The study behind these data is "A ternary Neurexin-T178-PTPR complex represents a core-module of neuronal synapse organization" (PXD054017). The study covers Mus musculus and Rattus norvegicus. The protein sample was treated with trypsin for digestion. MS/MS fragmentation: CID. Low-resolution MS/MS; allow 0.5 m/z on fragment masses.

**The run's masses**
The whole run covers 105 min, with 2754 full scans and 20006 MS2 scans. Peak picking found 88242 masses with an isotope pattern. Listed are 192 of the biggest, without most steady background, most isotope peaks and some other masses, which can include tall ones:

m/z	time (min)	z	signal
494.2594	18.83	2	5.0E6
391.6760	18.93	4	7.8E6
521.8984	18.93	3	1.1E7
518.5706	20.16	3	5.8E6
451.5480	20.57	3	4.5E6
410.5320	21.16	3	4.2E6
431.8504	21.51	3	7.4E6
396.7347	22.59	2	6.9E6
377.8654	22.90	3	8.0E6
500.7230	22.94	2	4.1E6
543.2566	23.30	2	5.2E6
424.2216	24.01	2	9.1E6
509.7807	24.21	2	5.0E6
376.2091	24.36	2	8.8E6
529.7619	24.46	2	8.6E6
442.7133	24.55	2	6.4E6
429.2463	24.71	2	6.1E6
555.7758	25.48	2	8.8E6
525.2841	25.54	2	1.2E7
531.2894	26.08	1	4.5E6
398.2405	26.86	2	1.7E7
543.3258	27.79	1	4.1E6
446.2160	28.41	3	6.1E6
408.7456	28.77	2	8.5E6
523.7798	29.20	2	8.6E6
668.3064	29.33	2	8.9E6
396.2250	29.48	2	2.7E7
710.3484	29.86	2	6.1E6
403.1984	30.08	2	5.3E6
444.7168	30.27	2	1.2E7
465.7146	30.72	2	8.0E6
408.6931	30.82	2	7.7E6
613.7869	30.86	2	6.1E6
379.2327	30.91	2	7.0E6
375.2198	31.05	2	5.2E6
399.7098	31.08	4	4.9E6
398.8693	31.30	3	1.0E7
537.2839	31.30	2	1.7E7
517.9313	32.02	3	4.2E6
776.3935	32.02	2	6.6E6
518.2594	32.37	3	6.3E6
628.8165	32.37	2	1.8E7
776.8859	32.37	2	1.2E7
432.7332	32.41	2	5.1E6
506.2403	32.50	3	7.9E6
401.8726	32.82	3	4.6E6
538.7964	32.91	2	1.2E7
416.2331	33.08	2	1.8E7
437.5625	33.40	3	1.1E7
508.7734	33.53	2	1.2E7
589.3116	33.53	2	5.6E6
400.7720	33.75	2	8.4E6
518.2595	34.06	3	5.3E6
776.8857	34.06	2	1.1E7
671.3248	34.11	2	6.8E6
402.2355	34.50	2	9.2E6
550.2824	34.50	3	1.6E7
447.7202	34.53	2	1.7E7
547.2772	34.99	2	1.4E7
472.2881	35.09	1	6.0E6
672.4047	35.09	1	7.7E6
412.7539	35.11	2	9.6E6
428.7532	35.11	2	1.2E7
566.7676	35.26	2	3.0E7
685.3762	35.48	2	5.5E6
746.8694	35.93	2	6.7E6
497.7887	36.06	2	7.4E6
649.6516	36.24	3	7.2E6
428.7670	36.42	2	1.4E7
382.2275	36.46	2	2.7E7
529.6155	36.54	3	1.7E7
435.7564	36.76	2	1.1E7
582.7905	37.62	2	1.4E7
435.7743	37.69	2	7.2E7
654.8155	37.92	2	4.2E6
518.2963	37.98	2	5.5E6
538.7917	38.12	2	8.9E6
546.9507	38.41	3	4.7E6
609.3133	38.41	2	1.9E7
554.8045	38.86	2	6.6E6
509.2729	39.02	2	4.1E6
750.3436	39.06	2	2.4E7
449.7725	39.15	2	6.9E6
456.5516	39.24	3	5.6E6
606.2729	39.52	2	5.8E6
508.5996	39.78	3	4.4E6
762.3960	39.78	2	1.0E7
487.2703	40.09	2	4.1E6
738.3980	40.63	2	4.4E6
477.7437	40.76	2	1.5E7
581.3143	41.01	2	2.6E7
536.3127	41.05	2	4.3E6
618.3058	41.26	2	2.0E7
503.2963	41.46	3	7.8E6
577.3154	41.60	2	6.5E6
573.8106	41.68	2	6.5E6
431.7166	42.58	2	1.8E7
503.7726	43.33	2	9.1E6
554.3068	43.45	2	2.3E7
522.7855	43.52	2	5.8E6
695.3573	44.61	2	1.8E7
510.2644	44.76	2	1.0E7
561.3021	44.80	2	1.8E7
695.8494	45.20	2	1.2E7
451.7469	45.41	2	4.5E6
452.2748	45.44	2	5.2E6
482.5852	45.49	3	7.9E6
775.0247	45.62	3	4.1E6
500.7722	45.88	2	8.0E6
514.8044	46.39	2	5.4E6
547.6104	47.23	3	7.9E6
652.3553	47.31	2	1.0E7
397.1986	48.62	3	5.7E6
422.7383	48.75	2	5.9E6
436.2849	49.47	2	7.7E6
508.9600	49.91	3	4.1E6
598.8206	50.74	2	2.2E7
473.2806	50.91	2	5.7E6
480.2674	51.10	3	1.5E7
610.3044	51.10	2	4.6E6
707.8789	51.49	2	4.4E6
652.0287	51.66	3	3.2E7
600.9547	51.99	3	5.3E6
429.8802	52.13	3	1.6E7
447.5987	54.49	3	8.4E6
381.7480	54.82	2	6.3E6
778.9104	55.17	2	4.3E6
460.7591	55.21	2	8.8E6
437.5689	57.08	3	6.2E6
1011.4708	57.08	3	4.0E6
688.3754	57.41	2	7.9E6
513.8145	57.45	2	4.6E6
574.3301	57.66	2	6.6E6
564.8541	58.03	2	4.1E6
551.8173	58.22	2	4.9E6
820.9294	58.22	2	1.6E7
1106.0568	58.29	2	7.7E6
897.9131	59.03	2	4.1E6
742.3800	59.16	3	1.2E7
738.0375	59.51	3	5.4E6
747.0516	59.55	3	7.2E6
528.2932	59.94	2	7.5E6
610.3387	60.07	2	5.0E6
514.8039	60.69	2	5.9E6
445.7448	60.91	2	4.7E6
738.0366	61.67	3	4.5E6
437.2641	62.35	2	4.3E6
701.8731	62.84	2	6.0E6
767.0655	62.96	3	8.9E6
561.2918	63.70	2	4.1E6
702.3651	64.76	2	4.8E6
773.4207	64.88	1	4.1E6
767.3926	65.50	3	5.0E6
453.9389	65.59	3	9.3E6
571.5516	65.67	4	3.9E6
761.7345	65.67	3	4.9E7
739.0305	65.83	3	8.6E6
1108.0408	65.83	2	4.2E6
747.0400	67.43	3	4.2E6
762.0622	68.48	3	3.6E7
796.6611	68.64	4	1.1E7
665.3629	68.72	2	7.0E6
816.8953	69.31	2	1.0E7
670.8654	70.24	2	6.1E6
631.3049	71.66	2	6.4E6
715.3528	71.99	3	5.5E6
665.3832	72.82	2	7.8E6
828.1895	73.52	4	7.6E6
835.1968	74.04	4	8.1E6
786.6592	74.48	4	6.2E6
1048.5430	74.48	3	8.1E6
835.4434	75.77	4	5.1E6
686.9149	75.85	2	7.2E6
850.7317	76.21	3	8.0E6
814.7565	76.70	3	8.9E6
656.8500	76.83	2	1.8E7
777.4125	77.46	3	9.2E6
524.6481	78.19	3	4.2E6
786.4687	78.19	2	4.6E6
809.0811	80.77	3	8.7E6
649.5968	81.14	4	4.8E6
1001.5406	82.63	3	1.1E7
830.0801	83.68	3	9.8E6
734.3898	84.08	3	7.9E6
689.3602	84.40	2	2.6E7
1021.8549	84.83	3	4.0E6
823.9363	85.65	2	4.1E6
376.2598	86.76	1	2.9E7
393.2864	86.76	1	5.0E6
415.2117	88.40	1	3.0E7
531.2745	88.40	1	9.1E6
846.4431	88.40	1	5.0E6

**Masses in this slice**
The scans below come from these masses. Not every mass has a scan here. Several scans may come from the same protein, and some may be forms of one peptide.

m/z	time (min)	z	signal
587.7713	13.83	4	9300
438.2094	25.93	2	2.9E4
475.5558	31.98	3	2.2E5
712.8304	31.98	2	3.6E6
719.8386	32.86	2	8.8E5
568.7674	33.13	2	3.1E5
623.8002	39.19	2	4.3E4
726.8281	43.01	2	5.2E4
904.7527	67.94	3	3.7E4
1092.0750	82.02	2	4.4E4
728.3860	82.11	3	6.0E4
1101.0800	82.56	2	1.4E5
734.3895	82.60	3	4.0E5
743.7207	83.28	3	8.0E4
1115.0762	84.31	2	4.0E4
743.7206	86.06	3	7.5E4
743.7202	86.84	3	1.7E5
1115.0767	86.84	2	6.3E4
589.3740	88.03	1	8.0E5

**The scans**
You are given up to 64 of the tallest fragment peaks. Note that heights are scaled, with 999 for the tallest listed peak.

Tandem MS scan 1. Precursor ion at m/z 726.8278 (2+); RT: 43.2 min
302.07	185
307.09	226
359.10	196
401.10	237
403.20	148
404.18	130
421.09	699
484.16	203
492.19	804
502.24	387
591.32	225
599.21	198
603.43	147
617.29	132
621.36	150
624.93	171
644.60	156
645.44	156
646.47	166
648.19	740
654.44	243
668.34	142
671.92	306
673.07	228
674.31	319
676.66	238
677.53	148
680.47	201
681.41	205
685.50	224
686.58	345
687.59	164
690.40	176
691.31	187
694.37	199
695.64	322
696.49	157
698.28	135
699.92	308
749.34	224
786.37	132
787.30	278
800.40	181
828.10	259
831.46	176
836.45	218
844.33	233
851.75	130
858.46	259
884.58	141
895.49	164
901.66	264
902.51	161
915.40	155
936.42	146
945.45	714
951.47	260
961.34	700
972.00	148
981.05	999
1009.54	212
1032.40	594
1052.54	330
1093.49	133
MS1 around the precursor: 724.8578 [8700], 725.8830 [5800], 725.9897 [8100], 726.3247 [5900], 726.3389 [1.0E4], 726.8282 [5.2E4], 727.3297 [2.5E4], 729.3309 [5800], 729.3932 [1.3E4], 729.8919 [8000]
Ranking:
1. (+27.99)-IC(+57.02)VTDSTGVANC(+57.02)K - 0.90
Source protein: Claudin-10 (Cldn10, Q9Z0S6)
Interpreted peaks:
302.07 b2
307.09 y2
401.10 b3
421.09 y3
484.16 b4-H2O
492.19 y4
502.24 b4
591.32 y5
599.21 b5-H2O
617.29 b5
648.19 y6
749.34 y7
787.30 b7-H2O
836.45 y8
844.33 b8-H2O
951.47 y9
961.34 b9
1032.40 b10
1052.54 y10

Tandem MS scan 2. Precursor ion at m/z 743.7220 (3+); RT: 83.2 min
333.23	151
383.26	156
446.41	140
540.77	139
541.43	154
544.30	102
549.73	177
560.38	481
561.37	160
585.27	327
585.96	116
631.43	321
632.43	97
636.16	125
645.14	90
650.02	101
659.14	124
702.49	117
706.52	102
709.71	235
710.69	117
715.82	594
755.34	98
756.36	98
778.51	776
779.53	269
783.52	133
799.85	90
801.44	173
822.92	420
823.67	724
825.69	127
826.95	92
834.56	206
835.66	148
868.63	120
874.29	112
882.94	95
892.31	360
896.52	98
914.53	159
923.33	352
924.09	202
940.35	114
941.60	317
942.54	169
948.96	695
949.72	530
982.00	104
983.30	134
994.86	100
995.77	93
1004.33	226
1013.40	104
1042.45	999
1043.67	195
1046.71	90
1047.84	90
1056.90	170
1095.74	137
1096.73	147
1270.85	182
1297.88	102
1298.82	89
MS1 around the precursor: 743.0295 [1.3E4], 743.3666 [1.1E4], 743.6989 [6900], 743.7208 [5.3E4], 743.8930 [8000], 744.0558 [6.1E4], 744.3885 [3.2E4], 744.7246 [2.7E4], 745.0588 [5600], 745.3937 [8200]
Ranking:
1. (+27.99)-VSTIDGTVITTATYFANLWK - 0.45
2. VS(+27.99)TIDGTVITTATYFANLWK - 0.20
3. VST(+27.99)IDGTVITTATYFANLWK - 0.10
4. VSTIDGT(+27.99)VITTATYFANLWK - 0.05
5. something else - 0.20
Source protein: Claudin-10 (Cldn10, Q9Z0S6)
Interpreted peaks (best match):
333.23 y2
446.41 y3
544.30 b5
560.38 y4
561.37 y4 iso1
585.27 b12-H2O++
631.43 y5
632.43 y5 iso1
645.14 b13++
702.49 b7
778.51 y6
779.53 y6 iso1
783.52 b8-H2O
801.44 b8
892.31 b17++ or y16-H2O++
896.52 b9-H2O
914.53 b9
941.60 y7
942.54 y7 iso1
948.96 b18++
1042.45 y8 or b19++

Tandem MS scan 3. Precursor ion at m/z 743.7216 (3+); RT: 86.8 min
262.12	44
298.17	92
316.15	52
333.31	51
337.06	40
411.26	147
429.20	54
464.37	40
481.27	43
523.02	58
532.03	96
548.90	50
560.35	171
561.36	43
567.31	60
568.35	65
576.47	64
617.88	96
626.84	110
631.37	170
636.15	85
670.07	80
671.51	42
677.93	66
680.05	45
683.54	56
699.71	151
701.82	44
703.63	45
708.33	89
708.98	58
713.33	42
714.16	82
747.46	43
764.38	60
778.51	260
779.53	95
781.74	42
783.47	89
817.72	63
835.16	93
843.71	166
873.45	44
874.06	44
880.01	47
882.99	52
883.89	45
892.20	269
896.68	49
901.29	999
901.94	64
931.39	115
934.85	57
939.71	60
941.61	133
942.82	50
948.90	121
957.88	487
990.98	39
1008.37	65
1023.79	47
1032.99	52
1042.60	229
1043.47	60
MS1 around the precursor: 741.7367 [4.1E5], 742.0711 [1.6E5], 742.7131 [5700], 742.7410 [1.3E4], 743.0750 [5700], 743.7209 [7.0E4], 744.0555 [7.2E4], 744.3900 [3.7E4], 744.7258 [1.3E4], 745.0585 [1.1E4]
Ranking:
1. (+27.99)-VSTIDGTVITTATYFANLWK - 0.35
2. VS(+27.99)TIDGTVITTATYFANLWK - 0.35
3. VST(+27.99)IDGTVITTATYFANLWK - 0.15
4. something else - 0.15
Source protein: Claudin-10 (Cldn10, Q9Z0S6)
Interpreted peaks (best match):
298.17 b3-H2O
333.31 y2
411.26 b4-H2O
429.20 b4
560.35 y4
561.36 y4 iso1
631.37 y5
636.15 b13-H2O++
778.51 y6
779.53 y6 iso1
783.47 b8-H2O
843.71 y15++
892.20 y16-H2O++ or b17++
901.29 y16++
941.61 y7
957.88 y17++
1042.60 y8
1043.47 y8 iso1

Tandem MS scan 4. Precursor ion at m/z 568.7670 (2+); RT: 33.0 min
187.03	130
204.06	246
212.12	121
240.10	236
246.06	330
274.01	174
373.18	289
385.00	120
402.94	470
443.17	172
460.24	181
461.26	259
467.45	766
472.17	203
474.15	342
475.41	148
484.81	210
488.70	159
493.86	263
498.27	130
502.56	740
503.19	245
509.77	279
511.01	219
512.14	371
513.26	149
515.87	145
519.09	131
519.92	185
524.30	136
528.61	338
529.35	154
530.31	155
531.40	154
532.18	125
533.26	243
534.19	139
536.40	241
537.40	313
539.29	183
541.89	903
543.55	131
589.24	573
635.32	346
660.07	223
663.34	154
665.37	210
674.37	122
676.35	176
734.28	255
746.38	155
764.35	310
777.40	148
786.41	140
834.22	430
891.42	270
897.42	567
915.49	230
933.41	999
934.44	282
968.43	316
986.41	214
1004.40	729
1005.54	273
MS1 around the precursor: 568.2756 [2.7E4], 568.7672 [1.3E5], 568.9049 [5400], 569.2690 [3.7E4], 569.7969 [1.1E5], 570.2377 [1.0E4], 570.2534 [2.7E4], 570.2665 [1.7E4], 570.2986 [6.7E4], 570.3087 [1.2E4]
Ranking:
1. IC(+57.02)VTDSTGVAN - 0.99
Source protein: Claudin-10 (Cldn10, Q9Z0S6)
Interpreted peaks:
187.03 y2-NH3
204.06 y2
246.06 a2
274.01 b2
373.18 b3
443.17 y5-H2O
461.26 y5
474.15 b4
589.24 b5
663.34 y7
676.35 b6
764.35 y8
777.40 b7
834.22 b8
915.49 b9-H2O
933.41 b9
934.44 b9 iso1
986.41 b10-H2O
1004.40 b10
1005.54 b10 iso1

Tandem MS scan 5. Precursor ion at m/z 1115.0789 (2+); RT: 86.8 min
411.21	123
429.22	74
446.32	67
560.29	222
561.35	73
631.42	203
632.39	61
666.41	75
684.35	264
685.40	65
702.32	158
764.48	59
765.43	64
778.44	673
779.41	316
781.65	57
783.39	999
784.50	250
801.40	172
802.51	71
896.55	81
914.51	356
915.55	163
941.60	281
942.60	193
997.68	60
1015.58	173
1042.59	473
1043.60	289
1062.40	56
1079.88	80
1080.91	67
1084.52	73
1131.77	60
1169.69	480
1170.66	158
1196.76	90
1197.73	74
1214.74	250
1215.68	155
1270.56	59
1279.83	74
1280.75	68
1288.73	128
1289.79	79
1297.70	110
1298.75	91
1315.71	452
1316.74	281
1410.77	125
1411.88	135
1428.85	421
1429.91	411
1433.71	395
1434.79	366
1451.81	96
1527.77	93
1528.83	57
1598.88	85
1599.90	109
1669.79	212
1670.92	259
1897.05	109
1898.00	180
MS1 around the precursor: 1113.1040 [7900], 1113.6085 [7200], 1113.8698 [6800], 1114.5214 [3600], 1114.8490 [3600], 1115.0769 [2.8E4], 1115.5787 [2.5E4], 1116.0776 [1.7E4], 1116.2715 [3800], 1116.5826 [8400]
Ranking:
1. (+27.99)-VSTIDGTVITTATYFANLWK - 0.50
2. VS(+27.99)TIDGTVITTATYFANLWK - 0.25
3. VST(+27.99)IDGTVITTATYFANLWK - 0.10
4. something else - 0.15
Source protein: Claudin-10 (Cldn10, Q9Z0S6)
Interpreted peaks (best match):
411.21 b4-H2O
446.32 y3
560.29 y4
561.35 y4 iso1
631.42 y5
632.39 y5 iso1
684.35 b7-H2O
685.40 b7-H2O iso1
702.32 b7
764.48 y13++
778.44 y6
779.41 y6 iso1
783.39 b8-H2O
784.50 b8-H2O iso1
801.40 b8
802.51 b8 iso1
896.55 b9-H2O
914.51 b9
915.55 b9 iso1
941.60 y7
942.60 y7 iso1
997.68 b10-H2O
1015.58 b10
1042.59 y8
1043.60 y8 iso1
1169.69 b12-H2O
1170.66 b12-H2O iso1
1214.74 y10
1215.68 y10 iso1
1270.56 b13-H2O
1288.73 b13
1289.79 b13 iso1
1297.70 y11-H2O
1298.75 y11-H2O iso1
1315.71 y11
1316.74 y11 iso1
1410.77 y12-H2O
1428.85 y12
1429.91 y12 iso1
1433.71 b14-H2O
1434.79 b14-H2O iso1
1451.81 b14
1527.77 y13
1528.83 y13 iso1
1598.88 b15
1669.79 b16
1670.92 b16 iso1
1897.05 b18 or y17-NH3

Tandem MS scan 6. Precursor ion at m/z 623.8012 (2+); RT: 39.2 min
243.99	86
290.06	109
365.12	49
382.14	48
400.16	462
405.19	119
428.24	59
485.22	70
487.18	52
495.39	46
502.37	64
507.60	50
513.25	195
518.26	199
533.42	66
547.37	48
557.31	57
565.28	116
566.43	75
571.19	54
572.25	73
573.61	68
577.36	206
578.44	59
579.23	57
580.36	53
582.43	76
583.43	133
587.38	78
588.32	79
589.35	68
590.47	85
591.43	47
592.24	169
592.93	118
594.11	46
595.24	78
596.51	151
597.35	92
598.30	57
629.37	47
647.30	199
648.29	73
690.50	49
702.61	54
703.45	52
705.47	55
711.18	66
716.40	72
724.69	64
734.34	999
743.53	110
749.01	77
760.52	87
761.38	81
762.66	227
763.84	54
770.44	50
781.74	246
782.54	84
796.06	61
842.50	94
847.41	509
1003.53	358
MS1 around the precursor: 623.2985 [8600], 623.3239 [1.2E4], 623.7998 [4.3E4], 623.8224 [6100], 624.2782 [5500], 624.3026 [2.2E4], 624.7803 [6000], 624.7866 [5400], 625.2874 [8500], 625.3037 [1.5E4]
Ranking:
1. DQK(+27.99)LSELDDR - 0.90
Source protein: Vesicle-associated membrane protein 2 (Vamp2, P63044) (or a close relative)
Interpreted peaks:
243.99 b2
290.06 y2
382.14 b3-H2O
400.16 b3
405.19 y3
485.22 a4
495.39 b4-H2O
502.37 y8++
513.25 b4
518.26 y4
629.37 y5-H2O
647.30 y5
648.29 y5 iso1
716.40 y6-H2O
734.34 y6
842.50 b7
847.41 y7
1003.53 y8

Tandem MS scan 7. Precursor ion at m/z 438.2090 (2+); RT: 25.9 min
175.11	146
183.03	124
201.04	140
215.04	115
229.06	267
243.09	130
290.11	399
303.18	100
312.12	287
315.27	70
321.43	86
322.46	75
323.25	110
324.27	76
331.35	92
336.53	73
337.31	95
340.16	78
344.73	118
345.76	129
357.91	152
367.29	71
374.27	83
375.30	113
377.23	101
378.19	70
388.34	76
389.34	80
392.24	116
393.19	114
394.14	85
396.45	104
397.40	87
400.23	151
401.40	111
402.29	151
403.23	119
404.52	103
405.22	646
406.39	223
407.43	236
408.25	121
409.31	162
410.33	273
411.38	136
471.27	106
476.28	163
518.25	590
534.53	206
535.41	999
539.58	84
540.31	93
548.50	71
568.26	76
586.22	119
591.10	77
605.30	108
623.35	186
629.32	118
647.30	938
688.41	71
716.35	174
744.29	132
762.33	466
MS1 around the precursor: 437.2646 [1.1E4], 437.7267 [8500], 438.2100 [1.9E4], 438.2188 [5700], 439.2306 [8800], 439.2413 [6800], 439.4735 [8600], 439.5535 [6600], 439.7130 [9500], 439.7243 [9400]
Compared with scan 6, this peptide measures about 371.18 Da lighter. The peaks in common include that scan's y2, y3, y4 and y5. Shifted by that mass: that scan's b7 to 471.27 (b4 here).
Ranking:
1. LS(+27.99)ELDDR - 0.85
2. something else - 0.15
Source protein: Vesicle-associated membrane protein 2 (Vamp2, P63044) (or a close relative)
Interpreted peaks:
175.11 y1
201.04 a2
229.06 b2
290.11 y2
315.27 y5-H2O++
340.16 b3-H2O
405.22 y3
406.39 y3 iso1
471.27 b4
518.25 y4
568.26 b5-H2O
586.22 b5
629.32 y5-H2O
647.30 y5
744.29 y6-H2O
762.33 y6

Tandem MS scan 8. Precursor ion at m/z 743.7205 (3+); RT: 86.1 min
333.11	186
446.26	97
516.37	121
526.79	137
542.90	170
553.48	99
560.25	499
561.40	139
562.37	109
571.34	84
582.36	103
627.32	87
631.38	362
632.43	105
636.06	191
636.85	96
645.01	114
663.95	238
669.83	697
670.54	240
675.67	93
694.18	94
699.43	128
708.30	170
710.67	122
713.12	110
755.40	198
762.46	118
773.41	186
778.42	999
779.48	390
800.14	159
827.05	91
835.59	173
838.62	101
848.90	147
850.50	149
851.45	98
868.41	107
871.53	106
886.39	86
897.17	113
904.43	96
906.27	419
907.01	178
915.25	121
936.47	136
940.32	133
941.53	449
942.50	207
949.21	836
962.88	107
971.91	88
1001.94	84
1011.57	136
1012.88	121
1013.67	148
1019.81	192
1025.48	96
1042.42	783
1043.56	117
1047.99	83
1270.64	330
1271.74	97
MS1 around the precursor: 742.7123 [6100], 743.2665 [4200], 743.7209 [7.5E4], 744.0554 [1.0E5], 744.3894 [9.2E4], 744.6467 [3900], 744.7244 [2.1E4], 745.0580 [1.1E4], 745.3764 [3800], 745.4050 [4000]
Ranking:
1. VSTIDGTVITT(+27.99)ATYFANLWK - 0.40
2. VSTIDGTVIT(+27.99)TATYFANLWK - 0.40
3. VSTIDGTVITTAT(+27.99)YFANLWK - 0.10
4. something else - 0.10
Source protein: Claudin-10 (Cldn10, Q9Z0S6)
Interpreted peaks (best match):
333.11 y2
446.26 y3
516.37 b5
560.25 y4
561.40 y4 iso1
631.38 y5
632.43 y5 iso1
645.01 b13++
755.40 b8-H2O
773.41 b8
778.42 y6
779.48 y6 iso1
800.14 b15++
835.59 b16++
886.39 b9
915.25 y16++
941.53 y7
942.50 y7 iso1
949.21 b18++
1025.48 y8-NH3
1042.42 y8 or b19++
1270.64 b13-H2O
1271.74 b13-H2O iso1

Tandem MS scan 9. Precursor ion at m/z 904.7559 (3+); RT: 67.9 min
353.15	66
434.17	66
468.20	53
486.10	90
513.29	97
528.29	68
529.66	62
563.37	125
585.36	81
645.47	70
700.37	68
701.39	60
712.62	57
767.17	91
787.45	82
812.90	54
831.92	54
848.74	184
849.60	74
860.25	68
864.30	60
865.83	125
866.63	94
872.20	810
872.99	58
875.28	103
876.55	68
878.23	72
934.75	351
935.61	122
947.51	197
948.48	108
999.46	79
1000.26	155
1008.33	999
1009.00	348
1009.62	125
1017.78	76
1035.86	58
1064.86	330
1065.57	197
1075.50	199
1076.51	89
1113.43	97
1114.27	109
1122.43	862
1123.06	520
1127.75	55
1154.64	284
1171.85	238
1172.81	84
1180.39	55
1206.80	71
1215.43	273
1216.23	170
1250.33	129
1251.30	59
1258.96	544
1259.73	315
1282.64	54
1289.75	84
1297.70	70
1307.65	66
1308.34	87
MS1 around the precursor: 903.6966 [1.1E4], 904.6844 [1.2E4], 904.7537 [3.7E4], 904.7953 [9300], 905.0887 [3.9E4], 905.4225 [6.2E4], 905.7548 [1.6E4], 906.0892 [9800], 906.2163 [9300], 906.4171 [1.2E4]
Ranking:
1. VPSSVDIFTAYNETLQC(+57.02)SHEC(+57.02)VR - 0.99
Source protein: Adherens junction-associated protein 1 (Ajap1, A2ALI5)
Interpreted peaks:
434.17 y3
563.37 y4
585.36 b6
645.47 y10++
700.37 y5
712.62 b13++
767.17 y12++
787.45 y6
848.74 y13++
872.20 y22+++
934.75 y15++
947.51 y7
948.48 y7 iso1
1008.33 y16++
1017.78 b10
1064.86 y17++
1075.50 y8
1076.51 y8 iso1
1122.43 y18++
1171.85 y19++
1215.43 y20++
1258.96 y21++
1289.75 y10

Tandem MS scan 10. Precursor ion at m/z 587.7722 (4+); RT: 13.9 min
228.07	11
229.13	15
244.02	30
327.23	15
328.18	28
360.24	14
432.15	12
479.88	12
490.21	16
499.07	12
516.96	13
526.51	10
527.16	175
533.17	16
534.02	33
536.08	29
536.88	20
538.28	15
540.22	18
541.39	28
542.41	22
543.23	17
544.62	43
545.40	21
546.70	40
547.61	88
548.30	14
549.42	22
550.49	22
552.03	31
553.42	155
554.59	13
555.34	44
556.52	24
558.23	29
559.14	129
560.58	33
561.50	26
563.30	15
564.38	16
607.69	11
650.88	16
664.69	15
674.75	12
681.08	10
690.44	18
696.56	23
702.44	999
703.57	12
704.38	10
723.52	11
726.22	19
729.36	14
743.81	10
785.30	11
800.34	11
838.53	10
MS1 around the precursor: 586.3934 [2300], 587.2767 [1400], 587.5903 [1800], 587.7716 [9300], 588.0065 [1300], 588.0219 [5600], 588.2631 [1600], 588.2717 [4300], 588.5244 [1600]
Ranking: not identified

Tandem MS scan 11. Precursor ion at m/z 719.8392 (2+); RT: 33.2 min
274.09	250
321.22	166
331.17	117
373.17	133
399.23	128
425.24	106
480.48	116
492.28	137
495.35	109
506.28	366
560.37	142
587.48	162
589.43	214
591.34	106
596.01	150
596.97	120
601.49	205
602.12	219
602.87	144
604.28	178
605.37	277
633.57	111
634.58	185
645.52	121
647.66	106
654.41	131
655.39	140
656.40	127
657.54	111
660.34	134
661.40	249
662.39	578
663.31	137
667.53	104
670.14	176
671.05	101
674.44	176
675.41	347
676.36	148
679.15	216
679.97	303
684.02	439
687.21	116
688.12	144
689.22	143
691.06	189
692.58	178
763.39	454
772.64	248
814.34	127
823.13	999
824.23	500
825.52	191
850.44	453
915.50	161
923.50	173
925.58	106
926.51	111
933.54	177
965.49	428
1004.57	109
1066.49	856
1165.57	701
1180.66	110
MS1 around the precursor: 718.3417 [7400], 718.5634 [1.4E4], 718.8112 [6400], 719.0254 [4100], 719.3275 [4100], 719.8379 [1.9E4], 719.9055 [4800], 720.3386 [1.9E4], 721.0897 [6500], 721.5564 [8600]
Against scan 4, this peptide measures about 302.14 Da heavier. Recurring here: scan 4's b2, b3, b5, b9 and b10. Shifted by that mass: that scan's y2 to 506.28 (y4 here), y5 to 763.39 (y7 here), y7 to 965.49 (y9 here), y8 to 1066.49 (y10 here).
Ranking:
1. IC(+57.02)VTDSTGVANC(+71.04)K - 0.75
2. something else - 0.25
Source protein: Claudin-10 (Cldn10, Q9Z0S6), if the peptide is right
Interpreted peaks:
274.09 b2
321.22 y2
373.17 b3
506.28 y4
589.43 b5
605.37 y5
662.39 y6
663.31 y6 iso1
763.39 y7
850.44 y8
915.50 b9-H2O
933.54 b9
965.49 y9
1004.57 b10
1066.49 y10
1165.57 y11

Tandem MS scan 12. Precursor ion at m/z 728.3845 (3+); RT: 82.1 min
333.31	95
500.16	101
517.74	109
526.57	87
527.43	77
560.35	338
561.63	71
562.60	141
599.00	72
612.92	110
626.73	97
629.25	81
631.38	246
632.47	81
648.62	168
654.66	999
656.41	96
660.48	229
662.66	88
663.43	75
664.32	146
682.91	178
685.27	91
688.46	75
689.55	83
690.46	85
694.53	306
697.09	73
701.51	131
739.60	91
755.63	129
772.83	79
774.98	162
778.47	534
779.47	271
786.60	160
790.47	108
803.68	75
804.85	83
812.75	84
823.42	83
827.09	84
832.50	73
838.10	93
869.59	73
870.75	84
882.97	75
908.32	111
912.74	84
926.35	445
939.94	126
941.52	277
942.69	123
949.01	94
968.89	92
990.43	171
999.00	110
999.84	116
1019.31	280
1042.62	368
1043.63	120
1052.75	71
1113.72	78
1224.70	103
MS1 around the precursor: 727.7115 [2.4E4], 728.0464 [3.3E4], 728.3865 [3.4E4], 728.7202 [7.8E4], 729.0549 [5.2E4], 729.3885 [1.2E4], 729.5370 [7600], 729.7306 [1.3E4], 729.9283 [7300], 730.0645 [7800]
Ranking:
1. VSTID(-18.01)GTVITTATYFANLWK - 0.25
2. VST(-18.01)IDGTVITTATYFANLWK - 0.20
3. VSTIDGT(-18.01)VITTATYFANLWK - 0.15
4. VSTIDGTVITT(-18.01)ATYFANLWK - 0.10
5. something else - 0.30
Source protein: Claudin-10 (Cldn10, Q9Z0S6), if the peptide is right
Interpreted peaks (best match):
333.31 y2
560.35 y4
599.00 y10-H2O++
612.92 b13-H2O++
631.38 y5
632.47 y5 iso1
656.41 b7
694.53 b14-H2O++
778.47 y6
779.47 y6 iso1
803.68 b16-H2O++
812.75 b16++
869.59 b17++
882.97 y16-H2O++
926.35 b18++
941.52 y7
942.69 y7 iso1
999.00 y18++
1019.31 b19++
1042.62 y8 or y19++
1113.72 y9
1224.70 b13-H2O

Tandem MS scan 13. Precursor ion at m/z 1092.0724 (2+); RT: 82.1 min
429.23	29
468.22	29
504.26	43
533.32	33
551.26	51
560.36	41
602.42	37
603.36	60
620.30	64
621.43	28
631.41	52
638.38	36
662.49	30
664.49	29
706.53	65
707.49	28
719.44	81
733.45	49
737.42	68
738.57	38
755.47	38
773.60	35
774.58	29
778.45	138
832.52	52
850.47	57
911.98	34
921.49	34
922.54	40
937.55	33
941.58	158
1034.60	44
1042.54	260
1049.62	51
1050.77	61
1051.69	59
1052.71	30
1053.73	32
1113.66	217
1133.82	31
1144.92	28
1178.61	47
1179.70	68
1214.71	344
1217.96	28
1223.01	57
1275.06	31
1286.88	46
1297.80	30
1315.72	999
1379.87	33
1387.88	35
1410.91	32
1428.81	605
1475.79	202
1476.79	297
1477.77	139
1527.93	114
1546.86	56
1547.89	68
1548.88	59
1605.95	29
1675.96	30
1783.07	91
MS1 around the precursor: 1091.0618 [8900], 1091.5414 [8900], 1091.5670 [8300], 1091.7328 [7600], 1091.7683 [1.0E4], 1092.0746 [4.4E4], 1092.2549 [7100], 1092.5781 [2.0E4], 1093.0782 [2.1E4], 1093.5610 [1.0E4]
Ranking:
1. VSTID(-18.01)GTVITTATYFANLWK - 0.45
2. VSTIDGT(-18.01)VITTATYFANLWK - 0.25
3. VS(-18.01)TIDGTVITTATYFANLWK - 0.05
4. VST(-18.01)IDGTVITTATYFANLWK - 0.05
5. something else - 0.20
Source protein: Claudin-10 (Cldn10, Q9Z0S6)
Interpreted peaks (best match):
560.36 y4
631.41 y5
638.38 b7-H2O
737.42 b8-H2O
738.57 b8-H2O iso1
755.47 b8
778.45 y6
850.47 b9-H2O
941.58 y7
1042.54 y8
1113.66 y9
1214.71 y10
1297.80 y11-H2O
1315.72 y11
1387.88 b14-H2O
1410.91 y12-H2O
1428.81 y12
1527.93 y13
1605.95 b16-H2O
1783.07 y16

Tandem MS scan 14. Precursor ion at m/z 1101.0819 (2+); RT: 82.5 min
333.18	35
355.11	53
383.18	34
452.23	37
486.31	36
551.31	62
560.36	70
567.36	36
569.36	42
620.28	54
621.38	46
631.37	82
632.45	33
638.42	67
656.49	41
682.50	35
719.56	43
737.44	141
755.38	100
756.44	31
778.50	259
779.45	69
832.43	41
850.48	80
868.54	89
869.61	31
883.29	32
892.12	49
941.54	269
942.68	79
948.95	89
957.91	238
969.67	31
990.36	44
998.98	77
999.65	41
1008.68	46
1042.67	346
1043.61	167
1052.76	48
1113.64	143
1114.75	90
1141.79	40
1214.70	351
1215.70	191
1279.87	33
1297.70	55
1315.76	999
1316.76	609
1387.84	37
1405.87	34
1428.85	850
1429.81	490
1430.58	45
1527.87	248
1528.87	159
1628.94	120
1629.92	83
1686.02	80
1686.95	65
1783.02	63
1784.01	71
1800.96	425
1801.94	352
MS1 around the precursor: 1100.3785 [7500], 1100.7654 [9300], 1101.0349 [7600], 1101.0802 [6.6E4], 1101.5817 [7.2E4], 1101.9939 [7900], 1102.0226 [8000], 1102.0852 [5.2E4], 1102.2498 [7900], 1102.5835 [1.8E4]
Ranking:
1. VSTIDGTVITTATYFANLWK - 0.99
Source protein: Claudin-10 (Cldn10, Q9Z0S6)
Interpreted peaks:
333.18 y2
383.18 b4-H2O
560.36 y4
631.37 y5
632.45 y5 iso1
656.49 b7-H2O
755.38 b8-H2O
778.50 y6
779.45 y6 iso1
868.54 b9-H2O
869.61 b9-H2O iso1
892.12 y16-H2O++
941.54 y7
942.68 y7 iso1
957.91 y17++
969.67 b10-H2O
1042.67 y8
1043.61 y8 iso1
1113.64 y9
1114.75 y9 iso1
1141.79 b12-H2O
1214.70 y10
1215.70 y10 iso1
1297.70 y11-H2O
1315.76 y11
1316.76 y11 iso1
1405.87 b14-H2O
1428.85 y12
1429.81 y12 iso1
1527.87 y13
1528.87 y13 iso1
1628.94 y14
1629.92 y14 iso1
1686.02 y15
1686.95 y15 iso1
1783.02 y16-H2O
1800.96 y16
1801.94 y16 iso1

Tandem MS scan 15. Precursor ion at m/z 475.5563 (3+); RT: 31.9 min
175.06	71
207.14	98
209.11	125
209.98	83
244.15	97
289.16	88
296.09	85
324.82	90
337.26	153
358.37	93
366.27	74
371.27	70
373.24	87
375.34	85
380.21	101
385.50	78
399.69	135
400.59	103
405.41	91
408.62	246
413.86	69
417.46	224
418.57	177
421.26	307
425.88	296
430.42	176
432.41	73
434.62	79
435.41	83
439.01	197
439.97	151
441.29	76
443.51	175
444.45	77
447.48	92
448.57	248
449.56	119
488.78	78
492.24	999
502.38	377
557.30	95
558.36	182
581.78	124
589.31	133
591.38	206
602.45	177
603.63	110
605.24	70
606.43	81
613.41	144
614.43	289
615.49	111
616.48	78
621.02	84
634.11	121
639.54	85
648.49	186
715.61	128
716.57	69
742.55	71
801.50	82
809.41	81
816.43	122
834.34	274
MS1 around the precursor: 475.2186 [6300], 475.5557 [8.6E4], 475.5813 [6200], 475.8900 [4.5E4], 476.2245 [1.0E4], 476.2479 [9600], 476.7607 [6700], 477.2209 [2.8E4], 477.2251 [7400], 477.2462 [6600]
Against scan 1, the neutral mass is about 27.99 Da lighter. Recurring here: that scan's y3, y4 and y5. Moved by the same mass: that scan's b3 to 373.24, b5 to 589.31.
Ranking:
1. IC(+57.02)VTDSTGVANC(+57.02)K - 0.99
Source protein: Claudin-10 (Cldn10, Q9Z0S6)
Interpreted peaks:
289.16 y2-H2O
324.82 y6++
366.27 y7-H2O++
373.24 b3
375.34 y7++
421.26 y3
492.24 y4
589.31 b5
591.38 y5
816.43 b8-H2O
834.34 b8

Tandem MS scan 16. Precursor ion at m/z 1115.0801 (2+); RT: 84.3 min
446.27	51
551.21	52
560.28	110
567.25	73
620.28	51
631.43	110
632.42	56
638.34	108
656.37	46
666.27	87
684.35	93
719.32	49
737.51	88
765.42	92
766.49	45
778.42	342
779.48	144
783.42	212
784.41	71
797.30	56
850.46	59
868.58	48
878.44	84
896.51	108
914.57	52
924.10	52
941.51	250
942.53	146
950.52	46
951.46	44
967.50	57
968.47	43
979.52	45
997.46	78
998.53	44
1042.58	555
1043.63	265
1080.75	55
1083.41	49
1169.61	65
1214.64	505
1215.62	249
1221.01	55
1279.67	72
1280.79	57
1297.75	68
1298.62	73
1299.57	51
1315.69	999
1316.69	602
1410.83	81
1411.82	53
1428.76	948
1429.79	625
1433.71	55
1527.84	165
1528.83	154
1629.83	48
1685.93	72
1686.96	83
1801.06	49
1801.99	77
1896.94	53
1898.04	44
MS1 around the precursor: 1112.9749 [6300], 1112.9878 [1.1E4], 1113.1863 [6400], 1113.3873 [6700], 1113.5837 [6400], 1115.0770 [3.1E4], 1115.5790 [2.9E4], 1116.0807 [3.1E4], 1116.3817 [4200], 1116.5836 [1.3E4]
Ranking:
1. VS(+27.99)TIDGTVITTATYFANLWK - 0.45
2. VST(+27.99)IDGTVITTATYFANLWK - 0.25
3. (+27.99)-VSTIDGTVITTATYFANLWK - 0.10
4. something else - 0.20
Source protein: Claudin-10 (Cldn10, Q9Z0S6), if the peptide is right
Interpreted peaks (best match):
446.27 y3
560.28 y4
631.43 y5
632.42 y5 iso1
684.35 b7-H2O
778.42 y6
779.48 y6 iso1
783.42 b8-H2O
896.51 b9-H2O
914.57 b9
941.51 y7
942.53 y7 iso1
997.46 b10-H2O
1042.58 y8
1043.63 y8 iso1
1169.61 b12-H2O
1214.64 y10
1215.62 y10 iso1
1297.75 y11-H2O
1298.62 y11-NH3
1299.57 y11-NH3 iso1
1315.69 y11
1316.69 y11 iso1
1410.83 y12-H2O
1428.76 y12
1429.79 y12 iso1
1433.71 b14-H2O
1527.84 y13
1528.83 y13 iso1
1685.93 y15
1686.96 y15 iso1
1801.06 y16

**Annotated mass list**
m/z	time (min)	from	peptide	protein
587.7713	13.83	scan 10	not assigned	-
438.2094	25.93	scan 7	LS(+27.99)ELDDR	Vamp2 (or a close relative)
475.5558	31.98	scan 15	IC(+57.02)VTDSTGVANC(+57.02)K	Cldn10
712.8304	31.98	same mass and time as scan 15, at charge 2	IC(+57.02)VTDSTGVANC(+57.02)K	Cldn10
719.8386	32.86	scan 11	IC(+57.02)VTDSTGVANC(+71.04)K (uncertain)	Cldn10, if the peptide is right
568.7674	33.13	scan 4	IC(+57.02)VTDSTGVAN	Cldn10
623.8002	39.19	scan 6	DQK(+27.99)LSELDDR	Vamp2 (or a close relative)
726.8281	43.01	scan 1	(+27.99)-IC(+57.02)VTDSTGVANC(+57.02)K	Cldn10
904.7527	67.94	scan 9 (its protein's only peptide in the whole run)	VPSSVDIFTAYNETLQC(+57.02)SHEC(+57.02)VR	Ajap1 (rests on one peptide)
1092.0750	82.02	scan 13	VSTID(-18.01)GTVITTATYFANLWK (site uncertain)	Cldn10
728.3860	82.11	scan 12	VSTID(-18.01)GTVITTATYFANLWK (only a guess)	Cldn10, if the peptide is right
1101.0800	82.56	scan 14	VSTIDGTVITTATYFANLWK	Cldn10
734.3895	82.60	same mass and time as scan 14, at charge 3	VSTIDGTVITTATYFANLWK	Cldn10
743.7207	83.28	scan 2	(+27.99)-VSTIDGTVITTATYFANLWK (site uncertain)	Cldn10
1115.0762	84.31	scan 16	VS(+27.99)TIDGTVITTATYFANLWK (only a guess)	Cldn10, if the peptide is right
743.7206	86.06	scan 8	VSTIDGTVITT(+27.99)ATYFANLWK (site uncertain)	Cldn10
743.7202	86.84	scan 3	(+27.99)-VSTIDGTVITTATYFANLWK (site uncertain)	Cldn10
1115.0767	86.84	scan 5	(+27.99)-VSTIDGTVITTATYFANLWK (site uncertain)	Cldn10
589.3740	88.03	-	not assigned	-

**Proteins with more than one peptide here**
- Scans 1, 2, 3, 4, 5, 8, 13, 14 and 15: 3 peptides of Claudin-10 (Cldn10, Q9Z0S6). These scans cover residues 32-64 of its 231 residues. Scans 11, 12 and 16 may belong here too.
- Scans 6 and 7: 2 peptides of Vesicle-associated membrane protein 2 (Vamp2, P63044). These scans cover residues 57-66 of its 116 residues. Each could also come from a close relative.